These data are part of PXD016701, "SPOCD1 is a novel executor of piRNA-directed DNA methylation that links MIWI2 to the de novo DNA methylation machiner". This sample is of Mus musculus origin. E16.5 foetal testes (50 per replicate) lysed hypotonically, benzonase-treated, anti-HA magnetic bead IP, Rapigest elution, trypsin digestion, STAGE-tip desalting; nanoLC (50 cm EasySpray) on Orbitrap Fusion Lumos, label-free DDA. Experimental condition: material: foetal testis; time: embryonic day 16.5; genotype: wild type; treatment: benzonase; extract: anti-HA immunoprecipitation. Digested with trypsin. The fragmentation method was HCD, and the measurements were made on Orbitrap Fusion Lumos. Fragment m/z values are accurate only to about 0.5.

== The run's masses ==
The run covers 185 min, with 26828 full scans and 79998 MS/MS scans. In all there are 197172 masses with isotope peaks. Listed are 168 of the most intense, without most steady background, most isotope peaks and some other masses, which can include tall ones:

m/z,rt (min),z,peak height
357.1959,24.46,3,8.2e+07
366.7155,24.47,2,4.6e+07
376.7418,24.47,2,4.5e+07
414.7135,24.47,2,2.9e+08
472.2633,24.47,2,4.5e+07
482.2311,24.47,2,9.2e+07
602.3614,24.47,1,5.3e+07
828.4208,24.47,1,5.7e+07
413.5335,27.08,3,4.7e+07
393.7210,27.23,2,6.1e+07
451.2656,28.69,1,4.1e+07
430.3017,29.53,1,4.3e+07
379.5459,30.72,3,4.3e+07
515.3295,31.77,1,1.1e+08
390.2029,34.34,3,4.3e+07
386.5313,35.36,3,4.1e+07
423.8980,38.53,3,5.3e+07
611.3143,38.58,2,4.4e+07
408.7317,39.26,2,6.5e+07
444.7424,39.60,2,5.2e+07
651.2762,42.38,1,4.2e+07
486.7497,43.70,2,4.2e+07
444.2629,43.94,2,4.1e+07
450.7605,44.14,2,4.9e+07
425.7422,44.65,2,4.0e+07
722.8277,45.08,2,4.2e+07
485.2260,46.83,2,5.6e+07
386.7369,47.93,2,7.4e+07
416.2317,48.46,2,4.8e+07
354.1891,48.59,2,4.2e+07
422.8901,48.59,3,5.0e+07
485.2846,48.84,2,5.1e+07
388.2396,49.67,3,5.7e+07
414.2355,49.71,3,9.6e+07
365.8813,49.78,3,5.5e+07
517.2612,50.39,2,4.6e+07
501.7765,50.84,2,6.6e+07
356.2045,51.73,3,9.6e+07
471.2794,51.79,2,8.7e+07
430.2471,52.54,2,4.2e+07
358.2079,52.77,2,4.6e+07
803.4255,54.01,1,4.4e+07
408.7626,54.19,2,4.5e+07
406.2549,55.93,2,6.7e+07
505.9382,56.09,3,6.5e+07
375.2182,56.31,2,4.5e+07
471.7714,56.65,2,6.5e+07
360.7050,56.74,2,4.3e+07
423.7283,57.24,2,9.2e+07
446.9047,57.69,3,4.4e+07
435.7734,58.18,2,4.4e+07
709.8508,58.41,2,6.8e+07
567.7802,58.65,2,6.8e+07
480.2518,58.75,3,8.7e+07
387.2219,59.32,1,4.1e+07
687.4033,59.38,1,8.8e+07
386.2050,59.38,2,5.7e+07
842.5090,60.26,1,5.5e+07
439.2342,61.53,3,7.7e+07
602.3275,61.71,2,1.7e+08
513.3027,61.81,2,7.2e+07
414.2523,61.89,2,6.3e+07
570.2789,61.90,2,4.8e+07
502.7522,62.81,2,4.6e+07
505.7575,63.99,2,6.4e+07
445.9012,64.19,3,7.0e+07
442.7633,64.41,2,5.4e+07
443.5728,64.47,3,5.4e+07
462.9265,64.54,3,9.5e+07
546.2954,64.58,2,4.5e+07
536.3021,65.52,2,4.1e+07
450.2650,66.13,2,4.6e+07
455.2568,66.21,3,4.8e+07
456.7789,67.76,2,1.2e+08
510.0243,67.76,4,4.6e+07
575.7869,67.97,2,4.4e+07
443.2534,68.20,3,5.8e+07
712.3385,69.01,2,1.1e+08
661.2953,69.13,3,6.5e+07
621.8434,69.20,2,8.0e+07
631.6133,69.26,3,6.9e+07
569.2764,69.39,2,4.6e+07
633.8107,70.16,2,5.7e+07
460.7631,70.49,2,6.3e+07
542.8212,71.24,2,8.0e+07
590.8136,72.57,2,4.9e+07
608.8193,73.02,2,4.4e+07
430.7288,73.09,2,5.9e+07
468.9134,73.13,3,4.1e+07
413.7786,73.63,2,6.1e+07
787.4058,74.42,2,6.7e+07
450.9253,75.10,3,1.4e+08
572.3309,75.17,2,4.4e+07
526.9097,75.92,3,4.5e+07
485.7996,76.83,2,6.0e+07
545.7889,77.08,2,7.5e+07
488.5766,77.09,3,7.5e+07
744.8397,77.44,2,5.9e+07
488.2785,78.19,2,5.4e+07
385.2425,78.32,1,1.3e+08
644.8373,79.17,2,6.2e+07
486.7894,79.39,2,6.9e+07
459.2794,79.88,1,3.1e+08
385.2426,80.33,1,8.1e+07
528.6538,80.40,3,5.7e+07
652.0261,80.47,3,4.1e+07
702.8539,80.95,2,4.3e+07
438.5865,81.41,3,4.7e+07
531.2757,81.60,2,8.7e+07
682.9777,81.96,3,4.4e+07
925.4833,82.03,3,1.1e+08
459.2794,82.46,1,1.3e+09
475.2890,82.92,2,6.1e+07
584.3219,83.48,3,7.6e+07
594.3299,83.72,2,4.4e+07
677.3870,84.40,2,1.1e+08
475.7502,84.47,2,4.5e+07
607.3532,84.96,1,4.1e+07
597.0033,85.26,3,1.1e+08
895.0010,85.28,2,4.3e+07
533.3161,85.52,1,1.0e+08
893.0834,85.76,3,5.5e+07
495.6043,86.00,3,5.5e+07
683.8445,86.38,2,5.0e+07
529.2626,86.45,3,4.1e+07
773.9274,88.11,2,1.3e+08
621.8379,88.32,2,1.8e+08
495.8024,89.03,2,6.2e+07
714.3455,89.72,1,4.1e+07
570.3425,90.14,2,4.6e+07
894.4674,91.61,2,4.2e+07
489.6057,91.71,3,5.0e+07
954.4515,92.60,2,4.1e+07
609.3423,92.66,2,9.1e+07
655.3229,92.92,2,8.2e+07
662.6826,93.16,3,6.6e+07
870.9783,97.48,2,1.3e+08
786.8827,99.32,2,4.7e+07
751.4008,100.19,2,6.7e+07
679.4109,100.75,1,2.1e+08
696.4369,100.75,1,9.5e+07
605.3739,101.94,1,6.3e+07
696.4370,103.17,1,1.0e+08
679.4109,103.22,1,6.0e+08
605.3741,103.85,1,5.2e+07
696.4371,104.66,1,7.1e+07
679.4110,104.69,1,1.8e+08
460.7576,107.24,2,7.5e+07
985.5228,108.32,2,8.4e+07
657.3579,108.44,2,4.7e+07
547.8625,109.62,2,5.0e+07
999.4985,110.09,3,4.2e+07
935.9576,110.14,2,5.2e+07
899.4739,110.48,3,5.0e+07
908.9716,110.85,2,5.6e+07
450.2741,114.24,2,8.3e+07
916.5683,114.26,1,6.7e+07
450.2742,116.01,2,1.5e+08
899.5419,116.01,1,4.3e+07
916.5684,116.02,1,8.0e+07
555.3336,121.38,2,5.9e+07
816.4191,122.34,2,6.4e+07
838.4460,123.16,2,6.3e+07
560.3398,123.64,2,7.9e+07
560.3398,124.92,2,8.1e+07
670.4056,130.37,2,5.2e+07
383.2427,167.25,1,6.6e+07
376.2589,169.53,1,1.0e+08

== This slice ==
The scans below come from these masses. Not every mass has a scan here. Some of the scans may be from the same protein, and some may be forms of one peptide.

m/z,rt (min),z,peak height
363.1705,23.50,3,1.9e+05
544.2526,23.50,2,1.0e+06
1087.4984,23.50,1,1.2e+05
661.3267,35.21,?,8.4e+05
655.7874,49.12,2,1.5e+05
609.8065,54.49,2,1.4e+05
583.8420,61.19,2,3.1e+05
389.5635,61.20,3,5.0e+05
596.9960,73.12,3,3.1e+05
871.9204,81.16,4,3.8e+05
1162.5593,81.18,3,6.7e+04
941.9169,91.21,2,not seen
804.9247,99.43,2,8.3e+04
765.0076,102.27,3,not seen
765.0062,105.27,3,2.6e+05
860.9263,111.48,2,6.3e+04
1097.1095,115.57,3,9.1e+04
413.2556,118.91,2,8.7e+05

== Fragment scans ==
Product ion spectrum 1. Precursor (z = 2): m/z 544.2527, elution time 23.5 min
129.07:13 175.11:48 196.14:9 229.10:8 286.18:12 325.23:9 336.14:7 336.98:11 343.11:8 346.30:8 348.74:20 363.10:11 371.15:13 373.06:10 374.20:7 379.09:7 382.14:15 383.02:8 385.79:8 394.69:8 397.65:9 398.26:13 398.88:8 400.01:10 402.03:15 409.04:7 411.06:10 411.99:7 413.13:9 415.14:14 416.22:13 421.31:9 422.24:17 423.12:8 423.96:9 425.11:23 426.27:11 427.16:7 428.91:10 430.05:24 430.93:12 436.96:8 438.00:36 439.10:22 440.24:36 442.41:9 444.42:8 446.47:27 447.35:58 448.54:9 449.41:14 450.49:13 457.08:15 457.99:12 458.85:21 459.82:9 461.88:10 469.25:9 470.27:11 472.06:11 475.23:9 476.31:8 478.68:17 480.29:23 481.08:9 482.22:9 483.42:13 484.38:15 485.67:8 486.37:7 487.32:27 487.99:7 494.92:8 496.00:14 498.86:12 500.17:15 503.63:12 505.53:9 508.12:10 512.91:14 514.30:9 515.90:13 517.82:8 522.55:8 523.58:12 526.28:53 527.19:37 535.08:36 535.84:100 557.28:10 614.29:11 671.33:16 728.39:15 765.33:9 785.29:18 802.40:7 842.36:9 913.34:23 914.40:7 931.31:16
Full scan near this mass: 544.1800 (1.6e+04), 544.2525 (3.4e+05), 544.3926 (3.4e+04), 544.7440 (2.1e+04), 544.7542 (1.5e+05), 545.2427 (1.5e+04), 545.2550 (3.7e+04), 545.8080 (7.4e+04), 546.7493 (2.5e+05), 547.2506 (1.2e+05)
Peak assignments:
- 175.11: y1
- 229.10: b4
- 286.18: b5 or y2-18
- 325.23: b6-18
- 343.11: b6
- 382.14: b7-18
- 400.01: b7
- 457.08: b8
- 458.85: y11^2
- 514.30: b9
- 515.90: y13^2
- 535.08: p-18^2
- 557.28: y5-17
- 614.29: y6-17
- 802.40: y9
- 913.34: b13
- 914.40: b13 iso1
Interpretation: GGGGGGGGGGGRER, 99%
Source protein: Splicing factor U2AF 35 kDa subunit (U2af1, Q9D883)

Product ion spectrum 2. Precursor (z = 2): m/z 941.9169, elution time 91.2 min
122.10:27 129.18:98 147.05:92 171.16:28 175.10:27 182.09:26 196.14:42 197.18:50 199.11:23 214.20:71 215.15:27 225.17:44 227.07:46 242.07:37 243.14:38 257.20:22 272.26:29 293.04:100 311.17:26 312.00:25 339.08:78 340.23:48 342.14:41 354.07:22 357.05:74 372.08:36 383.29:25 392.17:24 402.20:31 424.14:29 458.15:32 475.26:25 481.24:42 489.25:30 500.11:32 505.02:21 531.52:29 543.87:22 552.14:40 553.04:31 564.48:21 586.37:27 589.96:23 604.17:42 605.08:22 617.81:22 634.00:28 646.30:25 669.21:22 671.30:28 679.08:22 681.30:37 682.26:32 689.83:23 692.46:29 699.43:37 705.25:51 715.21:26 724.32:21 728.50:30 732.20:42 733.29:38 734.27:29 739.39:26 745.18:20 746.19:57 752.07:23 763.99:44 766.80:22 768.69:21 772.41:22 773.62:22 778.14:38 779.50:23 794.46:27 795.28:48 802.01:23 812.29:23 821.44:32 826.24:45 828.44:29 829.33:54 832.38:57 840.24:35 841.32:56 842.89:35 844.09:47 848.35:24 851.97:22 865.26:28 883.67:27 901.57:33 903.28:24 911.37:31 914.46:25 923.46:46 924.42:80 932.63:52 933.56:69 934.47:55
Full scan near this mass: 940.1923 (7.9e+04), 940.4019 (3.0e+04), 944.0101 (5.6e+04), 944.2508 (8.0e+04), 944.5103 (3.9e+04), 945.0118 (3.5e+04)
Peak assignments:
- 182.09: y1
- 214.20: a2
- 242.07: b2
- 311.17: y2
- 357.05: b3
- 424.14: y3
- 552.14: y4
- 681.30: y5
- 763.99: y12^2
- 794.46: y6
- 821.44: y13^2
- 923.46: y7
Interpretation: QLDPEDM(ox)DEIEKIEY, 98%
Source protein: ATP-dependent RNA helicase DDX25 (Ddx25, Q9QY15)

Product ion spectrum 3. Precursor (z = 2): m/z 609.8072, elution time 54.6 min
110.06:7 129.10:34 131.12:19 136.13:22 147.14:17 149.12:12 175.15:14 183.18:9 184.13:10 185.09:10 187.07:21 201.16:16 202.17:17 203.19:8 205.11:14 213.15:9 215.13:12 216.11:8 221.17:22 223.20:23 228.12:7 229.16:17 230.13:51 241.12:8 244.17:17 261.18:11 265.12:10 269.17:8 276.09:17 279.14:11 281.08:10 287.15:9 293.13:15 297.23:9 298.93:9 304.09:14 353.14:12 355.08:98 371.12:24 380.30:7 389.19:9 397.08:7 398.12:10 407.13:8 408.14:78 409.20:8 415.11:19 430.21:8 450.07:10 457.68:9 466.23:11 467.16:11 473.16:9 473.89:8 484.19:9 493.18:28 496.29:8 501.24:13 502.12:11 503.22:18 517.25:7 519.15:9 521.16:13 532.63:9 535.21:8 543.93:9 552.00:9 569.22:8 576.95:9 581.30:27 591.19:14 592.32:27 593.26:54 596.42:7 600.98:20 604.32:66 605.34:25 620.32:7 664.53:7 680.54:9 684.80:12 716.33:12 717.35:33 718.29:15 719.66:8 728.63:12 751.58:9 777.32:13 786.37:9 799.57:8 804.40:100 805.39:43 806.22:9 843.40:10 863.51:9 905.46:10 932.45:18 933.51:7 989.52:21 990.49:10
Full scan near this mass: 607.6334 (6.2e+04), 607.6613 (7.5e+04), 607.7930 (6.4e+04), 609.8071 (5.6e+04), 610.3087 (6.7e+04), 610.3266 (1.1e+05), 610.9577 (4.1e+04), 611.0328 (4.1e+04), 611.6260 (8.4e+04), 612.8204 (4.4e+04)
Peak assignments:
- 175.15: y1
- 230.13: b2
- 276.09: y2
- 287.15: b3
- 389.19: y3
- 397.08: b4-18
- 398.12: b4-17
- 415.11: b4
- 503.22: y4
- 600.98: p-18^2
- 604.32: y5
- 605.34: y5 iso1
- 716.33: b7
- 717.35: y6
- 718.29: y6 iso1
- 786.37: y7-18
- 804.40: y7
- 805.39: y7 iso1
- 932.45: y8
- 933.51: y8 iso1
- 989.52: y9
- 990.49: y9 iso1
Interpretation: NDGQSITNITR, 99%
Source protein: RNA helicase Mov10l1 (Mov10l1, Q99MV5)

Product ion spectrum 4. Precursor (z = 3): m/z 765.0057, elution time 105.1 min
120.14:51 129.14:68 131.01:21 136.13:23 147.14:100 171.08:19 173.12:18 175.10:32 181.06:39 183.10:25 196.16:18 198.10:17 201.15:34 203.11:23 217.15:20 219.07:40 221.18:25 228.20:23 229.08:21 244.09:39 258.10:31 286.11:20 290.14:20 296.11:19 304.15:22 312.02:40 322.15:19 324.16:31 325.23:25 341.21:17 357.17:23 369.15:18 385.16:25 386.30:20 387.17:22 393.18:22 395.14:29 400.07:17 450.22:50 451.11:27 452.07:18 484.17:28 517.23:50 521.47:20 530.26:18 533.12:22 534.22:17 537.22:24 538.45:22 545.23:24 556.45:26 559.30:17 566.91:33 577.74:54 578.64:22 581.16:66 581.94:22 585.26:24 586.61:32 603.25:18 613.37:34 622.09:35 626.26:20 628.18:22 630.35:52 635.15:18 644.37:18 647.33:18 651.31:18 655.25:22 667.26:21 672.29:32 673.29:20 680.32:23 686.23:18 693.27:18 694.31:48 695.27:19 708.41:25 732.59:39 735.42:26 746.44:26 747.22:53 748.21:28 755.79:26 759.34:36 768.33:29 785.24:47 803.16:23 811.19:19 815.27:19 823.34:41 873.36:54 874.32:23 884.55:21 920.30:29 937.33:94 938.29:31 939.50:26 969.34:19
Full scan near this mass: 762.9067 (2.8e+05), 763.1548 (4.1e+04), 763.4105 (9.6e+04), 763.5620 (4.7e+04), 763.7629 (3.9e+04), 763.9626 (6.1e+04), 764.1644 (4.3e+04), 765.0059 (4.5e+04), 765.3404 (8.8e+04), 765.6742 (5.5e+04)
Peak assignments:
- 175.10: y1
- 296.11: a2
- 304.15: y2-18
- 322.15: y2
- 324.16: b2
- 395.14: b3
- 450.22: y3
- 577.74: b10-18^2
- 581.16: y4
- 586.61: b10^2
- 613.37: b11-18^2
- 622.09: b11^2
- 672.29: b5
- 694.31: y5
- 695.27: y5 iso1
- 759.34: p-18^3
- 785.24: b6
- 823.34: y6
- 937.33: y7
- 938.29: y7 iso1
Interpretation: YC(cam)AYNIGDQSAINELMQM(ox)R, 98%
Source protein: Signal recognition particle subunit SRP68 (Srp68, Q8BMA6)

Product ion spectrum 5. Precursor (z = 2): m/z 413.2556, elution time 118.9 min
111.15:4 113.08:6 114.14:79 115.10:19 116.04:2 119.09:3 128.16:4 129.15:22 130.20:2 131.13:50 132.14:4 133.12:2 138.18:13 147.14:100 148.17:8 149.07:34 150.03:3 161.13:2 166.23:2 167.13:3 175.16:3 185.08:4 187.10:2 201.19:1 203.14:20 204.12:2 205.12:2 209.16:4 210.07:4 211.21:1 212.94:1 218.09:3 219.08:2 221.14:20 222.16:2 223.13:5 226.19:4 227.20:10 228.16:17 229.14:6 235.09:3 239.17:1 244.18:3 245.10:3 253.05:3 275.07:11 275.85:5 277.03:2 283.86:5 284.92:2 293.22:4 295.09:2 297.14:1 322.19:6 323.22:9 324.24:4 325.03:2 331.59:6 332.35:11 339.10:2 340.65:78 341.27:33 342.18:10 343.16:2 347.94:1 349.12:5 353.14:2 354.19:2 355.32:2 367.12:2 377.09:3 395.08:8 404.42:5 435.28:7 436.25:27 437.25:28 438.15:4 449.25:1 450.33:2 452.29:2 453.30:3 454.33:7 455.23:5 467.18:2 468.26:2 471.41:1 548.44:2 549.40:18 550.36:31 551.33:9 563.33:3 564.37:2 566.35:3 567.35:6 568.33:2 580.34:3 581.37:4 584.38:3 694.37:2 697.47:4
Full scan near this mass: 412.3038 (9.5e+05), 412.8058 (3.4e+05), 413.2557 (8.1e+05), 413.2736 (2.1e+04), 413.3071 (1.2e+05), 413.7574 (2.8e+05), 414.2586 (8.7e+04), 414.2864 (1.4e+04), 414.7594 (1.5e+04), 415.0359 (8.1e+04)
Peak assignments: nothing assigned
Interpretation: no confident match

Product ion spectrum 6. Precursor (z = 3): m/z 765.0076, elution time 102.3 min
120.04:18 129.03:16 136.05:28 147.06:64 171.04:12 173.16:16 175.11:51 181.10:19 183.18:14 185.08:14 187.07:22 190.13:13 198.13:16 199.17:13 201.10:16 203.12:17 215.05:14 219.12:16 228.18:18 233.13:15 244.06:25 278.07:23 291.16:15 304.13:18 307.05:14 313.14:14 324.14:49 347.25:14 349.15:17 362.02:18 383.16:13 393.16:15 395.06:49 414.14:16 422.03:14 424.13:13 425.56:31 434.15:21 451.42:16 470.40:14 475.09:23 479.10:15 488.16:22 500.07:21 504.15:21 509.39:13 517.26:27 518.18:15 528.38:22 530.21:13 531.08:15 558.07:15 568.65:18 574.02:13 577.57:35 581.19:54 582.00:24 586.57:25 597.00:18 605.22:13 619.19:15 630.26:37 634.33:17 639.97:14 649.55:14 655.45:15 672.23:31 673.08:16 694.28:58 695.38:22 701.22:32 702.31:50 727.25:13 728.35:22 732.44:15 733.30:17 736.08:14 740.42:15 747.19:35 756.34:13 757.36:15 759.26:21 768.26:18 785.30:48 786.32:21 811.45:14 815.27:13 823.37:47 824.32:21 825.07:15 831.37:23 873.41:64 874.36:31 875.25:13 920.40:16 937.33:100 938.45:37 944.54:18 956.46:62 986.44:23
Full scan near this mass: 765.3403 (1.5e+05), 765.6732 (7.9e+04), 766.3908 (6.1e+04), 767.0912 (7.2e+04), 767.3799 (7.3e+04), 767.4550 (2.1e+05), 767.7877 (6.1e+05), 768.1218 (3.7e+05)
Same precursor as scan 4, but 3 min earlier. A modification may sit on another residue here, which would move the fragments between the two sites. The peaks in common include that scan's b3, b5, b6, y1, y4, y5, y6 and y7.
Peak assignments:
- 136.05: immonium Y
- 175.11: y1
- 324.14: b2
- 395.06: b3
- 434.15: y3
- 530.21: a4
- 581.19: y4
- 582.00: y4 iso1
- 672.23: b5
- 673.08: b5 iso1
- 694.28: y5
- 695.38: y5 iso1
- 736.08: b13^2
- 768.26: b6-17
- 785.30: b6
- 786.32: b6 iso1
- 811.45: y14^2
- 823.37: y6
- 920.40: y7-17
- 937.33: y7
- 938.45: y7 iso1
Interpretation: YC(cam)AYNIGDQSAINELM(ox)QMR, 90%; alternatively YC(cam)AYNIGDQSAINELMQM(ox)R, 5%
Source protein: Signal recognition particle subunit SRP68 (Srp68, Q8BMA6)

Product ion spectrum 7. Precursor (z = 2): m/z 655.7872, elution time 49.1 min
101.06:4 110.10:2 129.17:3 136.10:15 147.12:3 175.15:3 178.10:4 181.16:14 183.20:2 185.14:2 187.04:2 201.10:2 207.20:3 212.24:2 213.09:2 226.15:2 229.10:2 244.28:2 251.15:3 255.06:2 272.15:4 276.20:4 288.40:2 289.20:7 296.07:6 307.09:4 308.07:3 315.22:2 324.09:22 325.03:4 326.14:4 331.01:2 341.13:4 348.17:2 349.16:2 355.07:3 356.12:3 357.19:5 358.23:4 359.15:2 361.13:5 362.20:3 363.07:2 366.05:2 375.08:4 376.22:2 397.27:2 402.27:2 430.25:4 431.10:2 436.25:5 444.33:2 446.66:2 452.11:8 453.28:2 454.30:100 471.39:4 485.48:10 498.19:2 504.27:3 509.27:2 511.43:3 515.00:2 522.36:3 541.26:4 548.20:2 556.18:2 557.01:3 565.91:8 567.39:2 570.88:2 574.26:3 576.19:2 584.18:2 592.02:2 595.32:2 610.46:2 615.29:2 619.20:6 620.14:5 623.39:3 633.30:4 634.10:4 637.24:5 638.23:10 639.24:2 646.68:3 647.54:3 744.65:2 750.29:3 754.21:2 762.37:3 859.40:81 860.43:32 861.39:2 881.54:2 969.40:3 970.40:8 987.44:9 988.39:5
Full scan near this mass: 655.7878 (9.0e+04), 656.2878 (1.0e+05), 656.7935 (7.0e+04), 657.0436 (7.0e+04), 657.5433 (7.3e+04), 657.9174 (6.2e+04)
Peak assignments:
- 175.15: y1
- 276.20: y2
- 296.07: a2
- 324.09: b2
- 357.19: y3-18
- 452.11: b3
- 453.28: b3 iso1
- 485.48: y8-18^2
- 504.27: y4
- 574.26: y9^2
- 633.30: y5
- 762.37: y6
- 859.40: y7
- 860.43: y7 iso1
- 969.40: y8-18
- 970.40: y8-17
- 987.44: y8
- 988.39: y8 iso1
Interpretation: YC(cam)QPEEEVTR, 99%
Source protein: DnaJ homolog subfamily C member 14 (Dnajc14, Q921R4)

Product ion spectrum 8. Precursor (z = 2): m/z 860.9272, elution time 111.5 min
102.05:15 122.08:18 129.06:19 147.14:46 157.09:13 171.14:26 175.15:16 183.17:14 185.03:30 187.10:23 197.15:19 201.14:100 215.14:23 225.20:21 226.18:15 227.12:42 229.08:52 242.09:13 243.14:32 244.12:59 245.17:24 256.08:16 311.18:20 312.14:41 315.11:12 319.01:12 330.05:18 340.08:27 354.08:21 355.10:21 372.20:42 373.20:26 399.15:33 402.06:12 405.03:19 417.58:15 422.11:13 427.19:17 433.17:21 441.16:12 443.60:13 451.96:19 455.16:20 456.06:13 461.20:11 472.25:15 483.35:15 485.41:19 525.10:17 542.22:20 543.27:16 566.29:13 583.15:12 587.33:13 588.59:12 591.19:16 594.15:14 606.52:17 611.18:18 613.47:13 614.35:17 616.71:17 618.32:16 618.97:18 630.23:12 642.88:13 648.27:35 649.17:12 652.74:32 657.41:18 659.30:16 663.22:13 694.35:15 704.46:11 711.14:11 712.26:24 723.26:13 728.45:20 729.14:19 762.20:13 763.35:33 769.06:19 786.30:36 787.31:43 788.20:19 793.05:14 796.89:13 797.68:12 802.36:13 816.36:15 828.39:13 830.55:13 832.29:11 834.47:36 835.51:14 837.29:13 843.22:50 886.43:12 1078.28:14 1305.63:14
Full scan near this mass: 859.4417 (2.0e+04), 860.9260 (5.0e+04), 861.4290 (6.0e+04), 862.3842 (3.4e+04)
Peak assignments:
- 129.06: y1-18
- 147.14: y1
- 201.14: a2
- 227.12: y2-17
- 229.08: b2
- 244.12: y2
- 312.14: b3-18
- 330.05: b3
- 372.20: y3
- 399.15: b4-18
- 483.35: y8^2
- 485.41: y4
- 648.27: y5
- 649.17: y5 iso1
- 652.74: y11^2
- 763.35: y6
- 816.36: y7-18
- 834.47: y7
- 835.51: y7 iso1
Interpretation: DITSPELMADYLQPK, 99%
Source protein: Serine/threonine-protein kinase ATR (Atr, Q9JKK8)

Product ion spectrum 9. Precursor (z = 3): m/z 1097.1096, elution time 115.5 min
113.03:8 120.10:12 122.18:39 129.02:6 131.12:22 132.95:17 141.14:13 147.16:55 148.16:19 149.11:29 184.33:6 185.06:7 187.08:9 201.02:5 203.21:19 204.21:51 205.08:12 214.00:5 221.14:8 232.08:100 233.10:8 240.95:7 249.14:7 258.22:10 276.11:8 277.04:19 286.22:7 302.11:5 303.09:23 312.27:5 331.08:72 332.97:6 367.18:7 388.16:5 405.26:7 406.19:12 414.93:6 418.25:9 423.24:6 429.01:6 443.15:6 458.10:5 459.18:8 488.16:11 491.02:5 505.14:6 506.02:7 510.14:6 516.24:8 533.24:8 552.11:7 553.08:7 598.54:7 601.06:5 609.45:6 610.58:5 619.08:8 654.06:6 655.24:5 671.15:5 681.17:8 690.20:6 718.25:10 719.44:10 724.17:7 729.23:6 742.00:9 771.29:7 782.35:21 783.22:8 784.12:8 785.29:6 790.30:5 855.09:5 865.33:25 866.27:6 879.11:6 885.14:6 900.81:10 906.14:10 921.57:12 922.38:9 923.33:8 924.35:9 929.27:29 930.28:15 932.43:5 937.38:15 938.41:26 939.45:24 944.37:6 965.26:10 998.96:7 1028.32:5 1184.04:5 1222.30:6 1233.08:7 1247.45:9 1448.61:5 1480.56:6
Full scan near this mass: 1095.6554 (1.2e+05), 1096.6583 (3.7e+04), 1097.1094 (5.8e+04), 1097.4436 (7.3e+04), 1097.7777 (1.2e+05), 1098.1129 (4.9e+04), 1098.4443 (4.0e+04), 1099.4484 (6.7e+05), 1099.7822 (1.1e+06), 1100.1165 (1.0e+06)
Peak assignments:
- 120.10: immonium F
- 132.95: a1
- 147.16: y1
- 203.21: y3^2
- 204.21: a2
- 214.00: b2-18
- 232.08: b2
- 258.22: y2-18 or b5-18^2
- 276.11: y2
- 303.09: a3
- 331.08: b3
- 388.16: y3-17
- 405.26: y3
- 418.25: b4
- 533.24: b5
- 681.17: y5
- 782.35: y6
- 783.22: y6 iso1
- 929.27: y7 or b15^2
- 1448.61: b12-17
Interpretation: C(cam)AVSDVEM(ox)QEHYDEFFEEVFTEM(ox)EEK, 99%
Source protein: Splicing factor U2AF 35 kDa subunit (U2af1, Q9D883)

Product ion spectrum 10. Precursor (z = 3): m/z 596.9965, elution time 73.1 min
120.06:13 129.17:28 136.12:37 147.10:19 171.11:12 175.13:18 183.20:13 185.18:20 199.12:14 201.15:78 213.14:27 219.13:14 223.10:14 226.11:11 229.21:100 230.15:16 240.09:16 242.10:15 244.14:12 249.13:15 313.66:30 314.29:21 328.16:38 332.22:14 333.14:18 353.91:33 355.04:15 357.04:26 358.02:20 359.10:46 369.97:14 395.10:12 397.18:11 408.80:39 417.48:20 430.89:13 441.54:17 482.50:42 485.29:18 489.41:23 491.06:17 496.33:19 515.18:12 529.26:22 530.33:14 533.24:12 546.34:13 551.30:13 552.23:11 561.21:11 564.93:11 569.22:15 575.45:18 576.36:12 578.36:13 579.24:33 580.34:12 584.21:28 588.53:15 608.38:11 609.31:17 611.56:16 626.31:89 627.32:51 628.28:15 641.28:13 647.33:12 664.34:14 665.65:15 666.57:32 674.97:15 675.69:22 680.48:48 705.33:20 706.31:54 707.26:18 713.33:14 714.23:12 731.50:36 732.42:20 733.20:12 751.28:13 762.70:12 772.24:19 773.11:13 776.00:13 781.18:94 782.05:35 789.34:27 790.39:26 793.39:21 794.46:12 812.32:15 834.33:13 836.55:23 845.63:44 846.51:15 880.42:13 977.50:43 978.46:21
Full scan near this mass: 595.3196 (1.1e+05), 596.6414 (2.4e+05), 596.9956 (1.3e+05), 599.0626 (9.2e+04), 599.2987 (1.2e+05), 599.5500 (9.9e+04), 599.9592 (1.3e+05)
Peak assignments:
- 136.12: immonium Y
- 147.10: y1
- 201.15: a2
- 229.21: b2
- 328.16: b3
- 333.14: y3
- 353.91: y6^2
- 489.41: y9^2
- 496.33: y4
- 551.30: b5-18
- 569.22: b5
- 609.31: y5
- 647.33: b12^2
- 674.97: y12^2
- 706.31: y6
- 707.26: y6 iso1
- 731.50: y13^2
- 781.18: y14^2
- 793.39: y7
- 812.32: b7
- 845.63: y15^2
- 880.42: y8
- 977.50: y9
- 978.46: y9 iso1
Interpretation: VEVLQKDPSSPLYSVK, 99%
Source protein: ATP-dependent RNA helicase DDX25 (Ddx25, Q9QY15)

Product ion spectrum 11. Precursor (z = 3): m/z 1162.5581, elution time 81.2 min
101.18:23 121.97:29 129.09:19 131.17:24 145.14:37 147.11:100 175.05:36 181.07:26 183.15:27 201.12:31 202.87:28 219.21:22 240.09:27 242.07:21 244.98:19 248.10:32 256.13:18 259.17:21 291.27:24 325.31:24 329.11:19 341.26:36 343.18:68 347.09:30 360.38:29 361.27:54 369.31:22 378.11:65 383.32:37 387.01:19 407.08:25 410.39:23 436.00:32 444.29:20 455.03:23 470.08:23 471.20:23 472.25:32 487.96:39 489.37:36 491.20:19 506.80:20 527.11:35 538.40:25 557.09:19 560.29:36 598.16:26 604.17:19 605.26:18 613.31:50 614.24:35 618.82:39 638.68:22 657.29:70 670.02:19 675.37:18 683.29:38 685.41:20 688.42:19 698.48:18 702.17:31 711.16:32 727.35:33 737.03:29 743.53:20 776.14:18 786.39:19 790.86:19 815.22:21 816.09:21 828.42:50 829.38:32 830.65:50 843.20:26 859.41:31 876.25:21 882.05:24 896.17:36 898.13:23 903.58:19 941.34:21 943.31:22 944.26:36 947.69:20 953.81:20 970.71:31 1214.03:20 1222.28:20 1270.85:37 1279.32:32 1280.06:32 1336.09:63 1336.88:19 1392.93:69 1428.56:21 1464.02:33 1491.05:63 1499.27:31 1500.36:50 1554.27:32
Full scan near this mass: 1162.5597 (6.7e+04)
Peak assignments:
- 175.05: y1
- 248.10: b2
- 343.18: b3-18
- 361.27: b3
- 472.25: y8^2 or b4-17
- 489.37: b4
- 560.29: b5
- 613.31: y5
- 702.17: b7
- 737.03: y13^2
- 815.22: b8 or y22^3
- 828.42: y7
- 829.38: y7 iso1
- 943.31: y8
- 1222.28: y22^2
- 1280.06: y23^2
- 1336.09: y24^2
- 1392.93: y25^2
- 1464.02: y27^2
- 1499.27: y28^2
Interpretation: C(cam)SLQAAAILDAN(deam)DSHQTDTSSQVKDNTPLVER, 35%; alternatively C(cam)SLQAAAILDANDSHQTDTSSQ(deam)VKDNTPLVER, 15%; alternatively C(cam)SLQAAAILDANDSHQTDTSSQVKDN(deam)TPLVER, 15%; alternatively C(cam)SLQAAAILDANDSHQ(deam)TDTSSQVKDNTPLVER, 15%
Source protein: Signal recognition particle subunit SRP68 (Srp68, Q8BMA6)

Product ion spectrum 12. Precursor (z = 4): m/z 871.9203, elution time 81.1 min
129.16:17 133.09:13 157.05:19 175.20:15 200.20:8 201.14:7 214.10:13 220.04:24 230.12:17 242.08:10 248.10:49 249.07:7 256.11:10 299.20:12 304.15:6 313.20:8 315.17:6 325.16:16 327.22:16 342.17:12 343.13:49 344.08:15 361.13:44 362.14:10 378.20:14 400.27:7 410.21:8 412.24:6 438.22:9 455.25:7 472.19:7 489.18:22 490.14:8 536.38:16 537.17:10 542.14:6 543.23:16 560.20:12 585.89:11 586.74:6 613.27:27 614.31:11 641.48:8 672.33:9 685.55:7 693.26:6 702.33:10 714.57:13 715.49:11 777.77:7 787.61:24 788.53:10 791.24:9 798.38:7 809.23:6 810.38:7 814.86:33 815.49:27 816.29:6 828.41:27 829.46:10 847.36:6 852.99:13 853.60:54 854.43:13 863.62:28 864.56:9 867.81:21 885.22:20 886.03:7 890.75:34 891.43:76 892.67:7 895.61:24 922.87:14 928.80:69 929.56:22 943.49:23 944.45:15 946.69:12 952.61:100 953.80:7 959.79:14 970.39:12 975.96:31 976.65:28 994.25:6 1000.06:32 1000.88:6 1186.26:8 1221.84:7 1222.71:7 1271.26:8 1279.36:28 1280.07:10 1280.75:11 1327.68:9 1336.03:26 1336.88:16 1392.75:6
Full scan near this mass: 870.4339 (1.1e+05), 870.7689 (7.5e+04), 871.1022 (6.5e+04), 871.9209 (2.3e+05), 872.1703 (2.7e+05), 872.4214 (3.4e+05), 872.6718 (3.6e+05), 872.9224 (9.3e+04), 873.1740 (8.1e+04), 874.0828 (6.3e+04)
Peak assignments:
- 133.09: a1
- 157.05: y1-18
- 175.20: y1
- 220.04: a2
- 230.12: b2-18
- 248.10: b2
- 304.15: y2
- 343.13: b3-18
- 361.13: b3
- 362.14: b3 iso1
- 489.18: b4
- 490.14: b4 iso1
- 536.38: y9^2
- 542.14: b5-18
- 543.23: b5-17
- 560.20: b5
- 585.89: y10^2
- 613.27: y5 or b6-18
- 702.33: b7
- 787.61: y14^2
- 791.24: y21^3
- 798.38: b8-17
- 810.38: y7-18
- 814.86: y22^3
- 815.49: b8
- 816.29: b8 iso1
- 828.41: y7
- 829.46: y7 iso1
- 890.75: y24^3
- 895.61: y16^2
- 928.80: y25^3
- 943.49: y8
- 944.45: y8 iso1
- 959.79: y17^2
- 975.96: y27^3
- 1186.26: y21^2
- 1221.84: y22^2
- 1279.36: y23^2
Interpretation: C(cam)SLQAAAILDANDSHQTDTSSQVKDNTPLVER, 99%
Source protein: Signal recognition particle subunit SRP68 (Srp68, Q8BMA6)

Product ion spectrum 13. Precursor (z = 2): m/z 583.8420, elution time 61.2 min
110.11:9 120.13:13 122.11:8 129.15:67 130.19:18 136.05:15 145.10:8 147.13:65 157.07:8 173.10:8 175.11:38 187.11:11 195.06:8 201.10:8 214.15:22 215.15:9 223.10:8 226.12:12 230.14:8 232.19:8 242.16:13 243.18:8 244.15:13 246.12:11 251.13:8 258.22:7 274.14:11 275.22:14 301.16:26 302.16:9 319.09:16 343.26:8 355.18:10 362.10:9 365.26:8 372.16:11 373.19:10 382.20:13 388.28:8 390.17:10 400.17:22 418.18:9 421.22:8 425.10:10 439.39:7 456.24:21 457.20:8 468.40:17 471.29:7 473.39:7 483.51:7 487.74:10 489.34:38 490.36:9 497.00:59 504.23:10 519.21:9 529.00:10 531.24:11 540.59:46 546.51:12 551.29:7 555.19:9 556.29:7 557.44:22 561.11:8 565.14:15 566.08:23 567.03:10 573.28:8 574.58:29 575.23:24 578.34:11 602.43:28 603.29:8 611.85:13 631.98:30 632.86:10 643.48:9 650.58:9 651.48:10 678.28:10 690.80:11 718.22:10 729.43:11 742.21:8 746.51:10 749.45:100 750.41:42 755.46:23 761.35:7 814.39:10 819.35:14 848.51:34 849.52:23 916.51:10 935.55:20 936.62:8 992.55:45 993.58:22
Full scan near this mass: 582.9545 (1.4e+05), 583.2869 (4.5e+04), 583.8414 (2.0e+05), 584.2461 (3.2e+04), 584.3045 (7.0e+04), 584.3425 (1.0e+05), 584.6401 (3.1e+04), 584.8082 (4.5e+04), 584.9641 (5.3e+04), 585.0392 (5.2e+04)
Peak assignments:
- 120.13: immonium F
- 129.15: y1-18
- 147.13: y1
- 157.07: b2-18
- 175.11: b2
- 214.15: b3-18
- 232.19: b3
- 258.22: y2-17
- 275.22: y2
- 301.16: b4-18
- 319.09: b4
- 388.28: y3
- 400.17: b5-18
- 418.18: b5
- 468.40: y8^2
- 471.29: y4-18
- 489.34: y4
- 490.36: y4 iso1
- 497.00: y9^2
- 540.59: y10^2
- 602.43: y5
- 603.29: y5 iso1
- 678.28: b7
- 749.45: y6
- 750.41: y6 iso1
- 761.35: b8-18
- 848.51: y7
- 849.52: y7 iso1
- 935.55: y8
- 936.62: y8 iso1
- 992.55: y9
- 993.58: y9 iso1
Interpretation: SSGSVFITLKK, 99%
Source protein: Signal recognition particle 14 kDa protein (Srp14, P16254)

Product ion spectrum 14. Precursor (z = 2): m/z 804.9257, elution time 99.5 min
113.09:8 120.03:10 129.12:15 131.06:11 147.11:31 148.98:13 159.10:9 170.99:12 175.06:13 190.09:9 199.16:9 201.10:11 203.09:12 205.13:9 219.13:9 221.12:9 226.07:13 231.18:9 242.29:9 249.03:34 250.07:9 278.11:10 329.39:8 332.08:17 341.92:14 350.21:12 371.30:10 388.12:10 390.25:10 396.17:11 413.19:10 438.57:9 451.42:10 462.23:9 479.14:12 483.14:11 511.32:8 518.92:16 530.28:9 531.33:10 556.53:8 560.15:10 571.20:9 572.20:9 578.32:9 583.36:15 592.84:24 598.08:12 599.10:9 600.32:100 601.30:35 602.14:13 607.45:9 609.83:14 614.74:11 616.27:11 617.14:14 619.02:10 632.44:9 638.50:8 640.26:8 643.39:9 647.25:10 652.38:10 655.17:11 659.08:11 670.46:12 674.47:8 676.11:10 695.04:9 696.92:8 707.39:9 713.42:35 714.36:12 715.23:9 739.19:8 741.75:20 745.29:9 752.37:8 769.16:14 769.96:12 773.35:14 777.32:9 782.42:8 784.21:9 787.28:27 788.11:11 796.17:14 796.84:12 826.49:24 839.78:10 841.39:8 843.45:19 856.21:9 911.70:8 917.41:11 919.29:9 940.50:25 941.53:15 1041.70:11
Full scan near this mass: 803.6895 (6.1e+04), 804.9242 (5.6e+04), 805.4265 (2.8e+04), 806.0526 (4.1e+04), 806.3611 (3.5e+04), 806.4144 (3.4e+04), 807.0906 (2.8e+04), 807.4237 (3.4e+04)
Peak assignments:
- 175.06: y1
- 221.12: a2
- 249.03: b2
- 332.08: b3-18
- 350.21: b3
- 390.25: y3
- 479.14: b4-18
- 600.32: y5
- 601.30: y5 iso1
- 713.42: y6
- 714.36: y6 iso1
- 796.17: p-18^2
- 826.49: y7
- 940.50: y8
- 941.53: y8 iso1
- 1041.70: y9
Interpretation: M(ox)TTFATNLLPLSQR, 99%
Source protein: Serine/threonine-protein kinase ATR (Atr, Q9JKK8)

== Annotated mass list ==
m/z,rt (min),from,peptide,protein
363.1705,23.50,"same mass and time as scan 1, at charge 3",GGGGGGGGGGGRER,U2af1
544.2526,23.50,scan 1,GGGGGGGGGGGRER,U2af1
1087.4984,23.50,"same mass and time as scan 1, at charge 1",GGGGGGGGGGGRER,U2af1
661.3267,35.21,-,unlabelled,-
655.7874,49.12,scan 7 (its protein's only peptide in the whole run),YC(cam)QPEEEVTR,Dnajc14 (rests on one peptide)
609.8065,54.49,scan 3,NDGQSITNITR,Mov10l1
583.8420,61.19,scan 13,SSGSVFITLKK,Srp14
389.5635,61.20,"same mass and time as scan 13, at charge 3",SSGSVFITLKK,Srp14
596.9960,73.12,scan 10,VEVLQKDPSSPLYSVK,Ddx25
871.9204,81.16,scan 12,C(cam)SLQAAAILDANDSHQTDTSSQVKDNTPLVER,Srp68
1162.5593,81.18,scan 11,C(cam)SLQAAAILDAN(deam)DSHQTDTSSQVKDNTPLVER (site uncertain),Srp68
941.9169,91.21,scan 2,QLDPEDM(ox)DEIEKIEY,Ddx25
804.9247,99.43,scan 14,M(ox)TTFATNLLPLSQR,Atr
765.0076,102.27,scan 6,YC(cam)AYNIGDQSAINELM(ox)QMR (site uncertain),Srp68
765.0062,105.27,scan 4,YC(cam)AYNIGDQSAINELMQM(ox)R,Srp68
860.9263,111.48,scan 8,DITSPELMADYLQPK,Atr
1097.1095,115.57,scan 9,C(cam)AVSDVEM(ox)QEHYDEFFEEVFTEM(ox)EEK,U2af1
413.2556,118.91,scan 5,unlabelled,-

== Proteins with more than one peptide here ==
- Scans 1 and 9: 2 peptides of Splicing factor U2AF 35 kDa subunit (U2af1, Q9D883). These scans cover residues 67-92 and 212-225 of its 239 residues.
- Scans 2 and 10: 2 peptides of ATP-dependent RNA helicase DDX25 (Ddx25, Q9QY15). These scans cover residues 83-98 and 470-484 of its 484 residues.
- Scans 4, 6, 11 and 12: 2 peptides of Signal recognition particle subunit SRP68 (Srp68, Q8BMA6). These scans cover residues 245-263 and 524-555 of its 625 residues.
- Scans 8 and 14: 2 peptides of Serine/threonine-protein kinase ATR (Atr, Q9JKK8). These scans cover residues 613-626 and 1112-1126 of its 2635 residues.